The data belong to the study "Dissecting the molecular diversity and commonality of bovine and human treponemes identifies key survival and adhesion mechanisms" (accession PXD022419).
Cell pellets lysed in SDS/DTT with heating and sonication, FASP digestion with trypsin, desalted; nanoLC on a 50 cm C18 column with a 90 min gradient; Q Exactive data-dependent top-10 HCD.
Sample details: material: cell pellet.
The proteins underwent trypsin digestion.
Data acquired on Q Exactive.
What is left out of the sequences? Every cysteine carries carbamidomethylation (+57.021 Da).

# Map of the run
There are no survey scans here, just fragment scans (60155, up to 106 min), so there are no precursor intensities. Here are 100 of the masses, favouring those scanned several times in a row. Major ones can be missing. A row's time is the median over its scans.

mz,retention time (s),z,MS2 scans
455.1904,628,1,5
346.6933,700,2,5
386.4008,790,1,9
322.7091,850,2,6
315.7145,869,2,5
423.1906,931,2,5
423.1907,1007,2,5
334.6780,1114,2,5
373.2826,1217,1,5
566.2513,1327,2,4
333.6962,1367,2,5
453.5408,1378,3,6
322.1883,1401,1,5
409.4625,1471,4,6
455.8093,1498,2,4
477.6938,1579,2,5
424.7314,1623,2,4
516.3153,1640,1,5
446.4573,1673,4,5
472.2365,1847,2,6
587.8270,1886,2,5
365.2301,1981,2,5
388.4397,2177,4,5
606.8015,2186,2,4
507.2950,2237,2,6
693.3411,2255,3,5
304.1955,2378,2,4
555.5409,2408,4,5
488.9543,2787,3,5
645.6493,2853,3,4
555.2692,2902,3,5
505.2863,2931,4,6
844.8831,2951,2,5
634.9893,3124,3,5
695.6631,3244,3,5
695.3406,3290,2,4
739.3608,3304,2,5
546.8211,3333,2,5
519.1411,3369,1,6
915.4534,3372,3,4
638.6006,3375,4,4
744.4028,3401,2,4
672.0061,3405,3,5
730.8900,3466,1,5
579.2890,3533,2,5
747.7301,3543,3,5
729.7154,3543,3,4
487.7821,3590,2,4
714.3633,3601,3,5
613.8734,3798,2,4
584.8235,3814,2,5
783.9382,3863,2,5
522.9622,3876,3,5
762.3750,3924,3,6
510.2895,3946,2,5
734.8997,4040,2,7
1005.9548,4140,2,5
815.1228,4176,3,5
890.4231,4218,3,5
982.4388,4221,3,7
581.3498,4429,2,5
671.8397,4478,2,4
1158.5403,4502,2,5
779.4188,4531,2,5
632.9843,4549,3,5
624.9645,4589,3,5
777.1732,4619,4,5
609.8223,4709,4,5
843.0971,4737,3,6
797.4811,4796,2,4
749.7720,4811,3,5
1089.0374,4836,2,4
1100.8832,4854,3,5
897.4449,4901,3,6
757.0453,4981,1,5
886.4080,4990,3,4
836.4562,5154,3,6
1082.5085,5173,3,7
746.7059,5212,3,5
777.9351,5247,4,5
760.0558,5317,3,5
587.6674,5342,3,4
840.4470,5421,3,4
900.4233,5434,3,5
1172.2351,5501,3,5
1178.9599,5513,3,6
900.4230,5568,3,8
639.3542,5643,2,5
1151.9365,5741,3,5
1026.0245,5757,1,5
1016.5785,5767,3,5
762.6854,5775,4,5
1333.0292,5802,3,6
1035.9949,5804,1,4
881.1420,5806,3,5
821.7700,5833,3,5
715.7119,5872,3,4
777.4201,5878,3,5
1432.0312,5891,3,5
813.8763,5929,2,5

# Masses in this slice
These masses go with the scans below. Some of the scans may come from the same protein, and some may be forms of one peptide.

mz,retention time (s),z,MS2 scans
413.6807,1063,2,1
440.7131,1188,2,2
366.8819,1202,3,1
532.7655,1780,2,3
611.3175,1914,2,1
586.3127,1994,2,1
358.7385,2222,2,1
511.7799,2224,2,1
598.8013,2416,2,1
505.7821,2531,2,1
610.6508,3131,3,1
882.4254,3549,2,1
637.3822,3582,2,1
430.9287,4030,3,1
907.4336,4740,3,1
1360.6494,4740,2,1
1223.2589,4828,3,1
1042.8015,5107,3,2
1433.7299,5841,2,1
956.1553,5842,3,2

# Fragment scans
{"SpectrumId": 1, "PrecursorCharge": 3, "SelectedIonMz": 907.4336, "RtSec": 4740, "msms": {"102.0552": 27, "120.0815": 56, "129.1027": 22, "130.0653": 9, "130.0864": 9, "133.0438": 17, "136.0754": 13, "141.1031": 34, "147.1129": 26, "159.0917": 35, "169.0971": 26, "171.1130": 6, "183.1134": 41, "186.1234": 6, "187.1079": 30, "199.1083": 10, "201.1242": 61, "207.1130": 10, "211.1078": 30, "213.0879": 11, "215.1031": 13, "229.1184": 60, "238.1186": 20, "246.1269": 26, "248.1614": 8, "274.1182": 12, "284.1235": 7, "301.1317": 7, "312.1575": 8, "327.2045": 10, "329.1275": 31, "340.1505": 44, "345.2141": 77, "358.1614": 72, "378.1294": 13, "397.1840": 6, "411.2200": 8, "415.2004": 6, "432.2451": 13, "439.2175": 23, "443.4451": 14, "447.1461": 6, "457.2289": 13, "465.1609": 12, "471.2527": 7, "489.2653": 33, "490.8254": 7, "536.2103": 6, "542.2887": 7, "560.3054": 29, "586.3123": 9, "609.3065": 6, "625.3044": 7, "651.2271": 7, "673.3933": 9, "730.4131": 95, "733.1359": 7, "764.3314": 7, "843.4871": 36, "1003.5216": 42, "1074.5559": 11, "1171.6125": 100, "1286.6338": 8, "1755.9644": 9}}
ID: EVEVWSFDDIDVDPACIGLAGSPTK
Estimated confidence: 99%
Source protein: Electron transfer flavoprotein subunit beta (etfB, A0A0B7GYW9, Treponema phagedenis)
Fragment ions:
- a1, 102.0552
- immonium F, 120.0815
- y1-H2O, 129.1027
- y1-NH3, 130.0864
- immonium C(cam), 133.0438
- internal-PA-CO, 141.1031
- y1, 147.1129
- immonium W, 159.0917
- internal-PA, 169.0971
- internal-IG, 171.1130
- internal-DV-CO, 187.1079
- internal-PT, 199.1083
- a2, 201.1242
- b2-H2O, 211.1078
- internal-DP, 213.0879
- internal-DV, 215.1031
- b2, 229.1184
- y2, 248.1614
- internal-WS, 274.1182
- internal-DPA, 284.1235
- internal-VDP, 312.1575
- y3-H2O, 327.2045
- internal-PAC, 329.1275
- b3-H2O, 340.1505
- y3, 345.2141
- b3, 358.1614
- internal-FDD, 378.1294
- internal-EVW-H2O, 397.1840
- internal-EVW, 415.2004
- y4, 432.2451
- b4-H2O, 439.2175
- b4, 457.2289
- internal-SFDD, 465.1609
- y5-H2O, 471.2527
- y5, 489.2653
- internal-WSFD, 536.2103
- y6-H2O, 542.2887
- y6, 560.3054
- y12(2+), 586.3123
- b5-H2O, 625.3044
- y7, 673.3933
- y8, 730.4131
- y9, 843.4871
- y10, 1003.5216
- y11, 1074.5559
- y12, 1171.6125
- y13, 1286.6338

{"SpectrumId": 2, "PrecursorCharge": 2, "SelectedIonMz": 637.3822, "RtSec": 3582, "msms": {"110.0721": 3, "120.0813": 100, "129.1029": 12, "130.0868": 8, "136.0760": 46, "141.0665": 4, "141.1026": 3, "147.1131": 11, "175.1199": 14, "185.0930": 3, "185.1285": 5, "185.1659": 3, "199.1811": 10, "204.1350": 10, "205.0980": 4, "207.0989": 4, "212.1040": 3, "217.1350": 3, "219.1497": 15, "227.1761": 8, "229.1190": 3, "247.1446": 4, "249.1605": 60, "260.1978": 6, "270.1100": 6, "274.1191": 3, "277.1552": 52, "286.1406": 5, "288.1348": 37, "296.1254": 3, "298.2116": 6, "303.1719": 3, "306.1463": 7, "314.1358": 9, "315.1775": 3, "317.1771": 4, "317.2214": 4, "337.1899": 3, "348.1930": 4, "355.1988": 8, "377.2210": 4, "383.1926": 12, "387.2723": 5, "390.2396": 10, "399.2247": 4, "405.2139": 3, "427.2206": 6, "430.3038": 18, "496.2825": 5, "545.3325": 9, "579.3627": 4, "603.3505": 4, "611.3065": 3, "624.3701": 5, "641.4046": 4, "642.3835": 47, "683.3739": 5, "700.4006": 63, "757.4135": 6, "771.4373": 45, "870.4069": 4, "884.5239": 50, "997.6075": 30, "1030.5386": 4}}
ID: LYILAPSEIVR
Estimated confidence: 99%
Source protein: Anti-sigma factor antagonist (FUT82_11440, A0A0B7GYS9, Treponema phagedenis)
Fragment ions:
- immonium Y, 136.0760
- y1, 175.1199
- internal-PS, 185.0930
- internal-LA, 185.1285
- internal-IL-CO, 199.1811
- internal-IL, 227.1761
- a2, 249.1605
- b2, 277.1552
- internal-PSE-H2O, 296.1254
- internal-ILA, 298.2116
- internal-PSE, 314.1358
- y7-H2O(2+), 377.2210
- y3, 387.2723
- b3, 390.2396
- internal-PSEI, 427.2206
- y5, 603.3505
- y6-NH3, 683.3739
- y6, 700.4006
- y7, 771.4373
- y8, 884.5239
- y9, 997.6075

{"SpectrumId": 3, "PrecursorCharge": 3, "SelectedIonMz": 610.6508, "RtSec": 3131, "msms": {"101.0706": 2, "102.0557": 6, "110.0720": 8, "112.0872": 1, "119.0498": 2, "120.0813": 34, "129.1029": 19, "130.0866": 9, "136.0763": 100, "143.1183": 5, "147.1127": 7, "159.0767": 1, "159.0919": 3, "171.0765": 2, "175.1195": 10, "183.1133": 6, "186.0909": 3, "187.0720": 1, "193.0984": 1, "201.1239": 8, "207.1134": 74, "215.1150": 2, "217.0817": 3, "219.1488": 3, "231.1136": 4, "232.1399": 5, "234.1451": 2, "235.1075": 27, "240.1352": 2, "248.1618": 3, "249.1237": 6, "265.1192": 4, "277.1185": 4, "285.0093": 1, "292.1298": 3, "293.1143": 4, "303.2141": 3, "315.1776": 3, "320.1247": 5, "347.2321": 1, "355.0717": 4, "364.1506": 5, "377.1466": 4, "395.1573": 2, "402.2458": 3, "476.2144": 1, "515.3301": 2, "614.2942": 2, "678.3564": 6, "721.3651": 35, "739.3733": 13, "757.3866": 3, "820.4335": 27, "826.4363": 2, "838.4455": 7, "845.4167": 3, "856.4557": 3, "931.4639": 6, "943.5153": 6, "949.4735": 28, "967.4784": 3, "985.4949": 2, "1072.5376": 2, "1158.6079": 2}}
ID: not identified

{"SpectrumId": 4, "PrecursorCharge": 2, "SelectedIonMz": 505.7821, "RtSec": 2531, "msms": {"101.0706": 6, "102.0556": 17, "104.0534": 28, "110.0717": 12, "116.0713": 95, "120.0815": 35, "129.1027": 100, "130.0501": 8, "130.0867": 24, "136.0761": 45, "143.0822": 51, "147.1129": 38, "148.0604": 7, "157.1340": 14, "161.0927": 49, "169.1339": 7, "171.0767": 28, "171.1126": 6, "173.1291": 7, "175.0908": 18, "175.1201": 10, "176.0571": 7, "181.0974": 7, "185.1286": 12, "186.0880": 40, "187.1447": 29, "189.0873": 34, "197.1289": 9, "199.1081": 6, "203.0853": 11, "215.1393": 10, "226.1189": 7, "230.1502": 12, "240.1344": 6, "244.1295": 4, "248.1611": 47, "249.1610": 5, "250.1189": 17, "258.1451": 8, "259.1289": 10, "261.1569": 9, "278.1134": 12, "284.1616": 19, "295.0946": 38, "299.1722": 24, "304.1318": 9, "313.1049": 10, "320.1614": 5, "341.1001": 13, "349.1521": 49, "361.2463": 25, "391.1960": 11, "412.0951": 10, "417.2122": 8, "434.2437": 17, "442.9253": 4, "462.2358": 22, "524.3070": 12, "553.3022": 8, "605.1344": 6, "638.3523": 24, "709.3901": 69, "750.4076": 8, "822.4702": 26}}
ID: STLANYLTK
Estimated confidence: 99%
Source protein: GTPase Der (der, A0A0B7GW83, Treponema phagedenis)
Fragment ions:
- y1-H2O, 129.1027
- y1-NH3, 130.0867
- immonium Y, 136.0761
- y1, 147.1129
- a2, 161.0927
- b2-H2O, 171.0767
- b2, 189.0873
- y2-H2O, 230.1502
- y2, 248.1611
- b3-H2O, 284.1616
- internal-LAN, 299.1722
- internal-ANY, 349.1521
- y3, 361.2463
- internal-NYL, 391.1960
- internal-LANY, 462.2358
- y4, 524.3070
- y5, 638.3523
- y6, 709.3901
- y7, 822.4702

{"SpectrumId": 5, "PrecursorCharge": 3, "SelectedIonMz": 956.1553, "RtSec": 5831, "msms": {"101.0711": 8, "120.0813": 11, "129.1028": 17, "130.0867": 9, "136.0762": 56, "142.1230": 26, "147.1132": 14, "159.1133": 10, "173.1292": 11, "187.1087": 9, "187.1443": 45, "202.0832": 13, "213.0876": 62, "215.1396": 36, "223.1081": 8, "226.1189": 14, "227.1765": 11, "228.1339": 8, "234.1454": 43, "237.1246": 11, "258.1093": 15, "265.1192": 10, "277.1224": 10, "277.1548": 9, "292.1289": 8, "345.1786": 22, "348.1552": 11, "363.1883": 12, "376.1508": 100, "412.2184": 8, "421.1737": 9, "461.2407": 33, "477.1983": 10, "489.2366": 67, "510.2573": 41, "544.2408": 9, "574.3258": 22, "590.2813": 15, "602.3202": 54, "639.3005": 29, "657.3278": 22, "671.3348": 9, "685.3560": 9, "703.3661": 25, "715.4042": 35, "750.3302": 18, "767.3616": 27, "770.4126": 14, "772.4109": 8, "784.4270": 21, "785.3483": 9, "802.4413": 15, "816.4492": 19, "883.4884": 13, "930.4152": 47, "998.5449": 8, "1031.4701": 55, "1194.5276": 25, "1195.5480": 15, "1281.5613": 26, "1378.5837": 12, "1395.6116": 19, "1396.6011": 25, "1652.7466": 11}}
ID: ITPDYILLSVVGSINSYTYQEFESK
Estimated confidence: 99%
Source protein: Anti-sigma factor antagonist (FUT82_11440, A0A0B7GYS9, Treponema phagedenis)
Fragment ions:
- immonium Q, 101.0711
- immonium F, 120.0813
- y1-H2O, 129.1028
- y1-NH3, 130.0867
- immonium Y, 136.0762
- y1, 147.1132
- internal-SV-CO, 159.1133
- internal-SV, 187.1087
- a2, 187.1443
- internal-NS, 202.0832
- internal-PD, 213.0876
- b2, 215.1396
- internal-IL, 227.1765
- internal-IN, 228.1339
- y2, 234.1454
- internal-YT-CO, 237.1246
- internal-QE, 258.1093
- internal-YT, 265.1192
- internal-YI, 277.1548
- internal-YQ, 292.1289
- y3-H2O, 345.1786
- y3, 363.1883
- internal-PDY, 376.1508
- internal-YQE, 421.1737
- internal-TPDY, 477.1983
- internal-PDYI, 489.2366
- y4, 510.2573
- b5, 590.2813
- internal-PDYIL, 602.3202
- y5, 639.3005
- b6-H2O, 685.3560
- b6, 703.3661
- internal-PDYILL, 715.4042
- y6-NH3, 750.3302
- y6, 767.3616
- b7, 816.4492
- y7, 930.4152
- y8, 1031.4701
- y9, 1194.5276
- y10, 1281.5613
- y11-NH3, 1378.5837
- y11, 1395.6116
- y14, 1652.7466

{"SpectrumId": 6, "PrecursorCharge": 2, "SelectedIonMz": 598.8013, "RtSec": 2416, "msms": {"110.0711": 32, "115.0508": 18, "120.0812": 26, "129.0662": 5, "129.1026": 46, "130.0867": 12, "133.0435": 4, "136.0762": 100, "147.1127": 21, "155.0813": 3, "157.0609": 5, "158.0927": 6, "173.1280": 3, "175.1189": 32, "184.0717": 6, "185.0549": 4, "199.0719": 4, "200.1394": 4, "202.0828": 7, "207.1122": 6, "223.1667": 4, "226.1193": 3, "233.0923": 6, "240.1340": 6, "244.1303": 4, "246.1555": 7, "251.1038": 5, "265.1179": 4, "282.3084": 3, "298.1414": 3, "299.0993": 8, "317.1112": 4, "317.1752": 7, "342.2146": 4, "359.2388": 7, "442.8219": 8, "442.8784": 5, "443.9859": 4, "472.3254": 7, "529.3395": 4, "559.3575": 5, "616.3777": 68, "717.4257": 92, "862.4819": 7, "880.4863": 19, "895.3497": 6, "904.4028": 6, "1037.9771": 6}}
ID: GGSDYTGSILAR
Estimated confidence: 99%
Source protein: Homoserine O-acetyltransferase (metA, A0AAE6M6I3, Treponema phagedenis)
Fragment ions:
- b2, 115.0508
- immonium Y, 136.0762
- y1-NH3, 158.0927
- y1, 175.1189
- b3-H2O, 184.0717
- b3, 202.0828
- y2, 246.1555
- internal-YT, 265.1179
- b4-H2O, 299.0993
- b4, 317.1112
- y3-NH3, 342.2146
- y3, 359.2388
- y4, 472.3254
- y5, 559.3575
- y6, 616.3777
- y7, 717.4257
- y8-H2O, 862.4819
- y8, 880.4863

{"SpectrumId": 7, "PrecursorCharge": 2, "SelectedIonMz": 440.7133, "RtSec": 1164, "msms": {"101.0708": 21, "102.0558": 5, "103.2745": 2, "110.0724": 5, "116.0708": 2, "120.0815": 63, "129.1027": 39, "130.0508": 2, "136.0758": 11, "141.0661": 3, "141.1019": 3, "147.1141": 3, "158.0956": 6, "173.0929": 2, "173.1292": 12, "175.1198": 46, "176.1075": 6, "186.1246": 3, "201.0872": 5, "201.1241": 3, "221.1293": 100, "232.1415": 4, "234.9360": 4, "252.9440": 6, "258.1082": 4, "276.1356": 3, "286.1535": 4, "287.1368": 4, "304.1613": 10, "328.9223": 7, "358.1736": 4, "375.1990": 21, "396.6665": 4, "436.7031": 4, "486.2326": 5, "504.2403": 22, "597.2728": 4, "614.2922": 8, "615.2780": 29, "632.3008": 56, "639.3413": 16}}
ID: TFQEAER
Estimated confidence: 99%
Source protein: GTPase Der (der, A0A0B7GW83, Treponema phagedenis)
Fragment ions:
- immonium Q, 101.0708
- immonium E, 102.0558
- immonium F, 120.0815
- internal-EA-CO, 173.0929
- y1, 175.1198
- internal-EA, 201.0872
- a2, 221.1293
- internal-QE, 258.1082
- internal-FQ, 276.1356
- y2-H2O, 286.1535
- y2-NH3, 287.1368
- y2, 304.1613
- y3-NH3, 358.1736
- y3, 375.1990
- y4-H2O, 486.2326
- y4, 504.2403
- y5-H2O, 614.2922
- y5-NH3, 615.2780
- y5, 632.3008

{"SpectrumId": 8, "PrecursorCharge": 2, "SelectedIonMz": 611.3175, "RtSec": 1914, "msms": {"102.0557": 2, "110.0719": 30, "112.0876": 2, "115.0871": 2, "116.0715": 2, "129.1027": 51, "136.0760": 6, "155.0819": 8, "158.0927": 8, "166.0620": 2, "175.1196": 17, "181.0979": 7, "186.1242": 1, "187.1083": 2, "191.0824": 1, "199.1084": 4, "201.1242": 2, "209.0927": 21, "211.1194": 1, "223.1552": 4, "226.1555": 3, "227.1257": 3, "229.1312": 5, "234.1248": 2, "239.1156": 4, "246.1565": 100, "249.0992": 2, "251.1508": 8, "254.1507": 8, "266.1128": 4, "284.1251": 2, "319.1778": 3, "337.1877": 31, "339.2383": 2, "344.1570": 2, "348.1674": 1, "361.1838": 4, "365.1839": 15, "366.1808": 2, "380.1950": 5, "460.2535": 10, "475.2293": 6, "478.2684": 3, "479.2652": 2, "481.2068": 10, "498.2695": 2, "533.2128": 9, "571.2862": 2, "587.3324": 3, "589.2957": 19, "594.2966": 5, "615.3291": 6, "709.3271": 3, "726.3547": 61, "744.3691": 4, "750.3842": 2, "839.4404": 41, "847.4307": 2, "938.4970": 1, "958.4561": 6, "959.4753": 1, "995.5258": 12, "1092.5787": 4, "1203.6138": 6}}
ID: EPGVLHEVDAR
Estimated confidence: 99%
Source protein: Electron transfer flavoprotein subunit beta (etfB, A0A0B7GYW9, Treponema phagedenis)
Fragment ions:
- a1, 102.0557
- immonium H, 110.0719
- immonium R-NH3, 112.0876
- internal-PG, 155.0819
- y1-NH3, 158.0927
- y1, 175.1196
- a2, 199.1084
- b2-H2O, 209.0927
- internal-LH-CO, 223.1552
- y2-NH3, 229.1312
- y2, 246.1565
- internal-LH, 251.1508
- internal-PGV, 254.1507
- b3-H2O, 266.1128
- b3, 284.1251
- y3-NH3, 344.1570
- internal-HEV-H2O, 348.1674
- y3, 361.1838
- b4-H2O, 365.1839
- internal-HEV, 366.1808
- internal-LHE, 380.1950
- y4, 460.2535
- b5-H2O, 478.2684
- internal-VLHE, 479.2652
- internal-HEVD, 481.2068
- y9(2+), 498.2695
- y5-H2O, 571.2862
- y5, 589.2957
- b6-H2O, 615.3291
- y6-NH3, 709.3271
- y6, 726.3547
- b7-H2O, 744.3691
- y7, 839.4404
- y9, 995.5258
- y10, 1092.5787

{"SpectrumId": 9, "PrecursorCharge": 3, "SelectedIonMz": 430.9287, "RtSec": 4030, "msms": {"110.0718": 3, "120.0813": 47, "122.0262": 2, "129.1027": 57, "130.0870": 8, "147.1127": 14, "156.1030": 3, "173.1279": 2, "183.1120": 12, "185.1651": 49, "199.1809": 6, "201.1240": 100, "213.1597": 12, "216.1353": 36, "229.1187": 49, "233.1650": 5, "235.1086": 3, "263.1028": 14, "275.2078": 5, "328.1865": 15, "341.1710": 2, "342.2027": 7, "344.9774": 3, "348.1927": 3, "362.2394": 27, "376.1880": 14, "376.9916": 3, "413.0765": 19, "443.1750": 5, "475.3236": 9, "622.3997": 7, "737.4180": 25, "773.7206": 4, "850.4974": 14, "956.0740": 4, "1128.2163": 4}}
ID: no peptide assigned

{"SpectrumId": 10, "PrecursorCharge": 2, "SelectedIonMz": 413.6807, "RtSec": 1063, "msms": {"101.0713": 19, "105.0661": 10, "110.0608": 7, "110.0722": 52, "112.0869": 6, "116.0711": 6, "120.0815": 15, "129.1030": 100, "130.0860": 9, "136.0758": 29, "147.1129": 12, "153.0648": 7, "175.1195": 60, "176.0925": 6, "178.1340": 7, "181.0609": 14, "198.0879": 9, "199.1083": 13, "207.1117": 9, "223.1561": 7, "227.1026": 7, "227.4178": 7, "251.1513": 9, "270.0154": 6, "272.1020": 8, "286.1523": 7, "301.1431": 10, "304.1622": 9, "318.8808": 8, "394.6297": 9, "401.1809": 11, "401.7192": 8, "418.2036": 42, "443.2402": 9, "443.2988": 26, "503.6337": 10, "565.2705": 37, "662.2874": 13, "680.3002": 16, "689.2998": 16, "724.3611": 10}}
ID: unknown

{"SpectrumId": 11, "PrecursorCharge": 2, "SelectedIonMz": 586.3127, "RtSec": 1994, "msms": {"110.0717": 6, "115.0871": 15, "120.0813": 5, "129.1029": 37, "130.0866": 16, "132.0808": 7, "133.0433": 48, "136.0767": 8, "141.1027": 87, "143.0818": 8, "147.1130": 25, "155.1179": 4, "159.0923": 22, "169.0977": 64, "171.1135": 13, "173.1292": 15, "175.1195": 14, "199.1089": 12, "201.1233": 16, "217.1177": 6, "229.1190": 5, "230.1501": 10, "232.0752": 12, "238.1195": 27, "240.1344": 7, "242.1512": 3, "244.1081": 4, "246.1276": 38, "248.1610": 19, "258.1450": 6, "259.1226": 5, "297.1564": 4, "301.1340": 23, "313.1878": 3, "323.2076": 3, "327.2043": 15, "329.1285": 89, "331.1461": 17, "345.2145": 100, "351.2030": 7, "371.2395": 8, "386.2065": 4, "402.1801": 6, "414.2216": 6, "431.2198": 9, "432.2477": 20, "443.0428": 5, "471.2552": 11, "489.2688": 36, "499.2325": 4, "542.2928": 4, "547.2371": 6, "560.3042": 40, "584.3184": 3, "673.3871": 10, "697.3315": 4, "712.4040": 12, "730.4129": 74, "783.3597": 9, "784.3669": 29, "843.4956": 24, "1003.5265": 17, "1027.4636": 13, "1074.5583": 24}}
Relative to scan 1, the neutral mass is about 1548.67 Da lighter. Shared peaks include that scan's y4, y5, y6, y7, y8, y9, y10 and y11.
ID: PACIGLAGSPTK
Estimated confidence: 99%
Source protein: Electron transfer flavoprotein subunit beta (etfB, A0A0B7GYW9, Treponema phagedenis)
Fragment ions:
- y1-H2O, 129.1029
- y1-NH3, 130.0866
- immonium C(cam), 133.0433
- a2, 141.1027
- y1, 147.1130
- b2, 169.0977
- internal-IG, 171.1135
- internal-PT, 199.1089
- y2-H2O, 230.1501
- internal-AC, 232.0752
- internal-GLA, 242.1512
- y2, 248.1610
- a3, 301.1340
- y3-H2O, 327.2043
- b3, 329.1285
- internal-CIG, 331.1461
- y3, 345.2145
- internal-ACIG, 402.1801
- y4, 432.2477
- y5-H2O, 471.2552
- y5, 489.2688
- b5, 499.2325
- y6-H2O, 542.2928
- y6, 560.3042
- y7, 673.3871
- y8-H2O, 712.4040
- y8, 730.4129
- y9, 843.4956
- y10, 1003.5265
- y11, 1074.5583

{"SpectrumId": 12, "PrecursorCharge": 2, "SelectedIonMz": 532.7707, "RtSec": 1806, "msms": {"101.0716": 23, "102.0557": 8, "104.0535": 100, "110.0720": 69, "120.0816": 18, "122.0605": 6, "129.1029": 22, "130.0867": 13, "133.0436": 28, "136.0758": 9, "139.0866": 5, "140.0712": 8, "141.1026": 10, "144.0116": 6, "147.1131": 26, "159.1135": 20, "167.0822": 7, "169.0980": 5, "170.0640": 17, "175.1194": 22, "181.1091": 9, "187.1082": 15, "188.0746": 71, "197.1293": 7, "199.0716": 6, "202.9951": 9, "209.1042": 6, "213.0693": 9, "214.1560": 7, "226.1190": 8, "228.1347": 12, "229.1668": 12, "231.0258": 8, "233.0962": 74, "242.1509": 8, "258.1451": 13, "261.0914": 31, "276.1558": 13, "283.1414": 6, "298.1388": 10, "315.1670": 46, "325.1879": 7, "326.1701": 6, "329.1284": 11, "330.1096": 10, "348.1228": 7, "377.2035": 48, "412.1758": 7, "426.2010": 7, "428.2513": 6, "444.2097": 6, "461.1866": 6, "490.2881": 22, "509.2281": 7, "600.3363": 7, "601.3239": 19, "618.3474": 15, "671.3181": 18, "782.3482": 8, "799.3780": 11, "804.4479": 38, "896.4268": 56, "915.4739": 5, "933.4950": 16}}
ID: MESVQITEK
Estimated confidence: 99%
Source protein: Anti-sigma factor antagonist (FUT82_11440, A0A0B7GYS9, Treponema phagedenis)
Fragment ions:
- immonium Q, 101.0716
- immonium E, 102.0557
- immonium M, 104.0535
- y1-H2O, 129.1029
- y1-NH3, 130.0867
- y1, 147.1131
- internal-SV-CO, 159.1135
- internal-SV-H2O, 169.0980
- internal-SV, 187.1082
- internal-QI-CO, 214.1560
- internal-VQ, 228.1347
- a2, 233.0962
- internal-QI, 242.1509
- y2-H2O, 258.1451
- b2, 261.0914
- y2, 276.1558
- internal-SVQ, 315.1670
- b3-H2O, 330.1096
- b3, 348.1228
- y3, 377.2035
- internal-SVQI, 428.2513
- internal-ESVQ, 444.2097
- y4, 490.2881
- y5-H2O, 600.3363
- y5-NH3, 601.3239
- y5, 618.3474
- y7, 804.4479
- y8-H2O, 915.4739
- y8, 933.4950
Further peaks fit a co-eluting peptide: CPACAHPQGYFER (3+), giving y1 175.1194, b3 329.1284, y5 671.3181, y6 799.3780, y7 896.4268

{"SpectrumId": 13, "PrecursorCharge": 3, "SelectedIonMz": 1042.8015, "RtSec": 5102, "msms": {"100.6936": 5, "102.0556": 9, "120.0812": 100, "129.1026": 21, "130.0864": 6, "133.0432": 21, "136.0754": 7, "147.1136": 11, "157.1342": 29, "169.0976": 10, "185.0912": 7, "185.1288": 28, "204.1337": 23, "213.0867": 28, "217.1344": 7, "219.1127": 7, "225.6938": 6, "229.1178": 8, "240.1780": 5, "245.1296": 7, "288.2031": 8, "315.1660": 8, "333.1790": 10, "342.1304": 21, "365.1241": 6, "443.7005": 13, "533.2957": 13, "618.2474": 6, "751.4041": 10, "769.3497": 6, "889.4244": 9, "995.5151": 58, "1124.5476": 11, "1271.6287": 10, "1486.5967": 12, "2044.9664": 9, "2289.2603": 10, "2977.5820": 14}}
ID: not identified

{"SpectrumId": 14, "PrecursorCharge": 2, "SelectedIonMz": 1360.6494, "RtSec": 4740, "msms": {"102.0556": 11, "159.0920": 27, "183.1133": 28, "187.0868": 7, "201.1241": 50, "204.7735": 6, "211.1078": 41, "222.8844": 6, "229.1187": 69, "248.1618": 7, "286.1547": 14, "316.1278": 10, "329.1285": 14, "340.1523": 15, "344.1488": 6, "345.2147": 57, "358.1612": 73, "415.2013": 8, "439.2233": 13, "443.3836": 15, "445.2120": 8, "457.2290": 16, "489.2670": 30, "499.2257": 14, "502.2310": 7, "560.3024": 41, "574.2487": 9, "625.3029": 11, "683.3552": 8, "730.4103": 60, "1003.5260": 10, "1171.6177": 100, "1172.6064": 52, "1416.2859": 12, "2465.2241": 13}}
Same neutral mass as scan 1, at another charge and at about the same time. The peaks in common include that scan's b4, y2, y3, y5, y6, y8, y10 and y12.
ID: EVEVWSFDDIDVDPACIGLAGSPTK
Estimated confidence: 90%
Source protein: Electron transfer flavoprotein subunit beta (etfB, A0A0B7GYW9, Treponema phagedenis)
Fragment ions:
- a1, 102.0556
- immonium W, 159.0920
- a2, 201.1241
- b2-H2O, 211.1078
- b2, 229.1187
- y2, 248.1618
- internal-VW, 286.1547
- internal-PAC, 329.1285
- b3-H2O, 340.1523
- y3, 345.2147
- b3, 358.1612
- internal-EVW, 415.2013
- b4-H2O, 439.2233
- b4, 457.2290
- y5, 489.2670
- internal-EVWS, 502.2310
- y6, 560.3024
- b5-H2O, 625.3029
- y8, 730.4103
- y10, 1003.5260
- y12, 1171.6177

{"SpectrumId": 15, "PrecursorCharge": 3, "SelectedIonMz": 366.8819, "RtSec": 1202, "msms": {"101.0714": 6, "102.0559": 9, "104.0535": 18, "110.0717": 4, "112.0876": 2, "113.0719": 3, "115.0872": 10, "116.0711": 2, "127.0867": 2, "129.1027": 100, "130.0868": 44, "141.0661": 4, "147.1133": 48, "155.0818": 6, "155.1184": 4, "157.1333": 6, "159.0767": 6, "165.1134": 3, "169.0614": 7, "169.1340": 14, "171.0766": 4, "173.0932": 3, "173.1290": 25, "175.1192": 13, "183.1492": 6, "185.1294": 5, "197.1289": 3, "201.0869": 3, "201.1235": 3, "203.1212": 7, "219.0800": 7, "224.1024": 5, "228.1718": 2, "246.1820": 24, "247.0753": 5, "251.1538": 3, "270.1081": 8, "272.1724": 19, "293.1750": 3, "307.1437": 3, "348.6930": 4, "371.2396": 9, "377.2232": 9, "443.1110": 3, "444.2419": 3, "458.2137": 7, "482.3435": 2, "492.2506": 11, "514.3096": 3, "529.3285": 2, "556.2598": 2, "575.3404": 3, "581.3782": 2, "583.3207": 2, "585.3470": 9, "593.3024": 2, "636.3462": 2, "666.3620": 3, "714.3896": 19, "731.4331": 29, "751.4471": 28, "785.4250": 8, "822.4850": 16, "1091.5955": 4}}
ID: TVLAEANKPR
Estimated confidence: 99%
Source protein: Electron transfer flavoprotein subunit beta (etfB, A0A0B7GYW9, Treponema phagedenis)
Fragment ions:
- immonium E, 102.0559
- immonium R-NH3, 112.0876
- a2, 173.1290
- y1, 175.1192
- b2, 201.1235
- y2, 272.1724
- y5(2+), 293.1750
- y6-H2O(2+), 348.6930
- y4, 514.3096
- y5, 585.3470
- y6, 714.3896
- y7, 785.4250

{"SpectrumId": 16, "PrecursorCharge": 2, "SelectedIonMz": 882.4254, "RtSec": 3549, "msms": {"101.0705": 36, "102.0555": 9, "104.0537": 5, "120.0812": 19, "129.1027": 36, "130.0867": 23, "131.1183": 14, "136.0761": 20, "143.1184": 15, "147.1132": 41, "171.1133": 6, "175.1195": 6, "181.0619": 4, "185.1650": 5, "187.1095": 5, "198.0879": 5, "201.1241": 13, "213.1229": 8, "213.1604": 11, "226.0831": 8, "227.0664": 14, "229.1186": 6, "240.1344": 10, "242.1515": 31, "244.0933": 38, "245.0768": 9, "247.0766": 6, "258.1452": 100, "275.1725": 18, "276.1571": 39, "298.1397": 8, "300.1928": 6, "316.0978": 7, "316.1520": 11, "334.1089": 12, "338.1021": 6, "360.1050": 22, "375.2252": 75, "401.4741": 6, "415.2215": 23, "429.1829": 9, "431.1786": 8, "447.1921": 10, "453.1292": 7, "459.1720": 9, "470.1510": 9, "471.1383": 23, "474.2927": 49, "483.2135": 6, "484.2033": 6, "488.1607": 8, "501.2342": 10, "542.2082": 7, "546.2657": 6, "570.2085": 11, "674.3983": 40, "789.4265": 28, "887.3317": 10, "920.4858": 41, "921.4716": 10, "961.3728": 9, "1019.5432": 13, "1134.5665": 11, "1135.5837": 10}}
ID: SGLQDEDVMDSLVVEK
Estimated confidence: 99%
Source protein: GTPase Der (der, A0A0B7GW83, Treponema phagedenis)
Fragment ions:
- immonium Q, 101.0705
- immonium E, 102.0555
- immonium M, 104.0537
- y1-H2O, 129.1027
- y1-NH3, 130.0867
- internal-GL-CO, 143.1184
- y1, 147.1132
- internal-GL, 171.1133
- internal-LV-CO, 185.1650
- internal-SL, 201.1241
- internal-LV, 213.1604
- internal-DE-H2O, 227.0664
- internal-VE, 229.1186
- b3-H2O, 240.1344
- internal-LQ, 242.1515
- internal-QD, 244.0933
- internal-DE, 245.0768
- internal-MD, 247.0766
- b3, 258.1452
- y2, 276.1571
- internal-DSL-H2O, 298.1397
- internal-SLV, 300.1928
- internal-MDS-H2O, 316.0978
- internal-DSL, 316.1520
- internal-MDS, 334.1089
- internal-DED, 360.1050
- y3, 375.2252
- internal-DSLV, 415.2215
- internal-MDSL, 447.1921
- internal-DEDV, 459.1720
- y4, 474.2927
- b5-H2O, 483.2135
- b5-NH3, 484.2033
- internal-QDED, 488.1607
- b5, 501.2342
- y6, 674.3983
- y7, 789.4265
- y8, 920.4858
- y9, 1019.5432
- y10, 1134.5665

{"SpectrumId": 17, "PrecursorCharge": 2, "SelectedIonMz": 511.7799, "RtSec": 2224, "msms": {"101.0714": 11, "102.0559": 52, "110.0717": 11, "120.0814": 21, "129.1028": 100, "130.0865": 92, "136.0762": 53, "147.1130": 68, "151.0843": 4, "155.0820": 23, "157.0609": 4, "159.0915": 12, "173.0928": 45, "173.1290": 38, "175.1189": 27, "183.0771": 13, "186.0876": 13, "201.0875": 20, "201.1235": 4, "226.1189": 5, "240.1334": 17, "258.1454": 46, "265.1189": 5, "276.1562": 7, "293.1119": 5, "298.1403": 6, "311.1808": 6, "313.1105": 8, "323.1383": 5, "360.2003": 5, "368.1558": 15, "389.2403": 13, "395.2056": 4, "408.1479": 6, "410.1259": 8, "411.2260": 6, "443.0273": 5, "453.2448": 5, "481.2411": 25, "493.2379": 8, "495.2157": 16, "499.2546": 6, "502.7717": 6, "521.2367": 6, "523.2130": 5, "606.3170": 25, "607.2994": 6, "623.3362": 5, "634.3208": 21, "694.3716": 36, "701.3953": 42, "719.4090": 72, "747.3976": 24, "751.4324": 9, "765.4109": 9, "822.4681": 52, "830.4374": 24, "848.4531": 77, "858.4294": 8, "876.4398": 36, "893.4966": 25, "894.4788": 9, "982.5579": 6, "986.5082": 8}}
ID: unassigned

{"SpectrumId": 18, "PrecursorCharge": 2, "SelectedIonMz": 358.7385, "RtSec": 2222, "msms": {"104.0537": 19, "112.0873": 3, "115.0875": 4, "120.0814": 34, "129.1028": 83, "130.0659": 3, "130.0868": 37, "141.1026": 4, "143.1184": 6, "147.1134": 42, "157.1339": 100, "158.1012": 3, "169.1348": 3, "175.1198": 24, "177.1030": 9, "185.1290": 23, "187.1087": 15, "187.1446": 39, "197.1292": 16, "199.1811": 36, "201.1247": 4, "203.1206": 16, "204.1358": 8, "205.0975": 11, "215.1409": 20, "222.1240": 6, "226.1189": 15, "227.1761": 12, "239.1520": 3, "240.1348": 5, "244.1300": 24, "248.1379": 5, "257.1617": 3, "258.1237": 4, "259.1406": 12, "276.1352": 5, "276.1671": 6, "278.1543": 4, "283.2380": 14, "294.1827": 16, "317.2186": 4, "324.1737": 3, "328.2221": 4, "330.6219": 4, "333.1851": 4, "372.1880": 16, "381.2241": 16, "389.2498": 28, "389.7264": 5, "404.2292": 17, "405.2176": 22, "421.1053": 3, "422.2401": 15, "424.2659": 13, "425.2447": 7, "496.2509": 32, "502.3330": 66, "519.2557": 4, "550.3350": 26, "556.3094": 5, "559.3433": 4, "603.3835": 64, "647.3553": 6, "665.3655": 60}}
ID: unassigned

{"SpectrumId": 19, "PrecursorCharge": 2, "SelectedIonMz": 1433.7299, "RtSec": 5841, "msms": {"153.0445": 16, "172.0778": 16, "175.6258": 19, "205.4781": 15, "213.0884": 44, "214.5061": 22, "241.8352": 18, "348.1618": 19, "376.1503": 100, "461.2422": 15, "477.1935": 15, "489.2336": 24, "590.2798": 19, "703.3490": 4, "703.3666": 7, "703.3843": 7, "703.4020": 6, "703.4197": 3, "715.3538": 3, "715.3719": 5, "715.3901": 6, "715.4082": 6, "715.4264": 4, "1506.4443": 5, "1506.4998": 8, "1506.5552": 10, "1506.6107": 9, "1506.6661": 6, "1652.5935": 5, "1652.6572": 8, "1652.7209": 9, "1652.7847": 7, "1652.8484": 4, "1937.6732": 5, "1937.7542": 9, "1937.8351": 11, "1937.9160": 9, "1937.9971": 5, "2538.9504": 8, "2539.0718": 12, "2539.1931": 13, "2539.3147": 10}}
Same neutral mass as scan 5, at another charge and at about the same time. The peaks in common include scan 5's b5, b6 and y14.
ID: ITPDYILLSVVGSINSYTYQEFESK
Estimated confidence: 60%
Source protein: Anti-sigma factor antagonist (FUT82_11440, A0A0B7GYS9, Treponema phagedenis), if the peptide is right
Fragment ions:
- b5, 590.2798
- b6, 703.3666
- y14, 1652.7209
- y17, 1937.9160

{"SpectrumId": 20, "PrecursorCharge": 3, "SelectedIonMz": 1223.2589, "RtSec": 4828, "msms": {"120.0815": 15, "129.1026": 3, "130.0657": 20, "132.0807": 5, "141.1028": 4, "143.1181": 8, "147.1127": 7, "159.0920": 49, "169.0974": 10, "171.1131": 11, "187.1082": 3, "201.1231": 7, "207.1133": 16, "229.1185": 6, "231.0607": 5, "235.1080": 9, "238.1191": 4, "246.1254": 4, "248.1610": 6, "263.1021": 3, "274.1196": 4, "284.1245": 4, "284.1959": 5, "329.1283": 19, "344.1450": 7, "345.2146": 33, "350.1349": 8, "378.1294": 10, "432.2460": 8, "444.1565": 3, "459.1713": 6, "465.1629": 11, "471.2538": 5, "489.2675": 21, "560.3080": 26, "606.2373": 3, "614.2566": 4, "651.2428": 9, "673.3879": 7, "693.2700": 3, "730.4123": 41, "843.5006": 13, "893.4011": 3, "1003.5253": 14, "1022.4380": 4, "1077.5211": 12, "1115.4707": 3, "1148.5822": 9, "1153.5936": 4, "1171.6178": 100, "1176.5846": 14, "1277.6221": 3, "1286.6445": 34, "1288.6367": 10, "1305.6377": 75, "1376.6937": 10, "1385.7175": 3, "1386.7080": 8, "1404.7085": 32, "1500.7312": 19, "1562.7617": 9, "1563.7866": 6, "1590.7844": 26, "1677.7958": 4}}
Relative to scan 14, this peptide measures about 947.47 Da heavier. Shared peaks include that scan's y2, y3, y5, y6, y8, y10 and y12. Moved by the same mass: that scan's b2 to 1176.5846 (b10 here), b3 to 1305.6377 (b11 here), b4 to 1404.7085 (b12 here).
ID: GIIETYDREVEVWSFDDIDVDPACIGLAGSPTK
Estimated confidence: 99%
Source protein: Electron transfer flavoprotein subunit beta (etfB, A0A0B7GYW9, Treponema phagedenis)
Fragment ions:
- immonium F, 120.0815
- y1-H2O, 129.1026
- internal-PA-CO, 141.1028
- a2, 143.1181
- y1, 147.1127
- immonium W, 159.0920
- internal-PA, 169.0974
- b2, 171.1131
- internal-EV-CO, 201.1231
- internal-SF-CO, 207.1133
- internal-EV, 229.1185
- internal-DD, 231.0607
- internal-SF, 235.1080
- internal-WS-CO, 246.1254
- y2, 248.1610
- internal-FD, 263.1021
- internal-WS, 274.1196
- internal-DPA, 284.1245
- b3, 284.1959
- internal-PAC, 329.1283
- internal-DDI, 344.1450
- y3, 345.2146
- internal-SFD, 350.1349
- internal-FDD, 378.1294
- y4, 432.2460
- internal-DPAC, 444.1565
- internal-DDID, 459.1713
- internal-SFDD, 465.1629
- y5-H2O, 471.2538
- y5, 489.2675
- y6, 560.3080
- y7, 673.3879
- y8, 730.4123
- y9, 843.5006
- y10, 1003.5253
- b9, 1077.5211
- y12-H2O, 1153.5936
- y12, 1171.6178
- b10, 1176.5846
- y13, 1286.6445
- b11, 1305.6377
- y14, 1385.7175
- b12-H2O, 1386.7080
- b12, 1404.7085
- y15, 1500.7312
- b13, 1590.7844
- b14, 1677.7958

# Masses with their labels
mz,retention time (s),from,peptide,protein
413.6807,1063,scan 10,not assigned,-
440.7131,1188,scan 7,TFQEAER,der
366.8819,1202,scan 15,TVLAEANKPR,etfB
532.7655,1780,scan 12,MESVQITEK,Anti-sigma factor antagonist (A0A0B7GYS9)
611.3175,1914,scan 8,EPGVLHEVDAR,etfB
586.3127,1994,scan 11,PACIGLAGSPTK,etfB
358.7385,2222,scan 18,not assigned,-
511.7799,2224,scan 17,not assigned,-
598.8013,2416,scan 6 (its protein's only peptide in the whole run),GGSDYTGSILAR,metA (rests on one peptide)
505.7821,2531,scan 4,STLANYLTK,der
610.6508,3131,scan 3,not assigned,-
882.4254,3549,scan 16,SGLQDEDVMDSLVVEK,der
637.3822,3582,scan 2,LYILAPSEIVR,Anti-sigma factor antagonist (A0A0B7GYS9)
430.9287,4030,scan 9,not assigned,-
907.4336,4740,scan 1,EVEVWSFDDIDVDPACIGLAGSPTK,etfB
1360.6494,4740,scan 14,EVEVWSFDDIDVDPACIGLAGSPTK,etfB
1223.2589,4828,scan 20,GIIETYDREVEVWSFDDIDVDPACIGLAGSPTK,etfB
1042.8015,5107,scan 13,not assigned,-
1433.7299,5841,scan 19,ITPDYILLSVVGSINSYTYQEFESK (uncertain),"Anti-sigma factor antagonist (A0A0B7GYS9), if the peptide is right"
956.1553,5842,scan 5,ITPDYILLSVVGSINSYTYQEFESK,Anti-sigma factor antagonist (A0A0B7GYS9)

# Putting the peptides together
- Scans 1, 8, 11, 14, 15 and 20: 5 peptides of Electron transfer flavoprotein subunit beta (etfB, A0A0B7GYW9, Treponema phagedenis). These scans cover residues 177-186, 192-224 and 235-245 of its 261 residues.
- Scans 2, 5 and 12: 3 peptides of Anti-sigma factor antagonist (FUT82_11440, A0A0B7GYS9, Treponema phagedenis). These scans cover residues 1-34 and 76-86 of its 109 residues. Scan 19 may belong here too.
- Scans 4, 7 and 16: 3 peptides of GTPase Der (der, A0A0B7GW83, Treponema phagedenis). These scans cover residues 91-106, 221-229 and 337-343 of its 476 residues.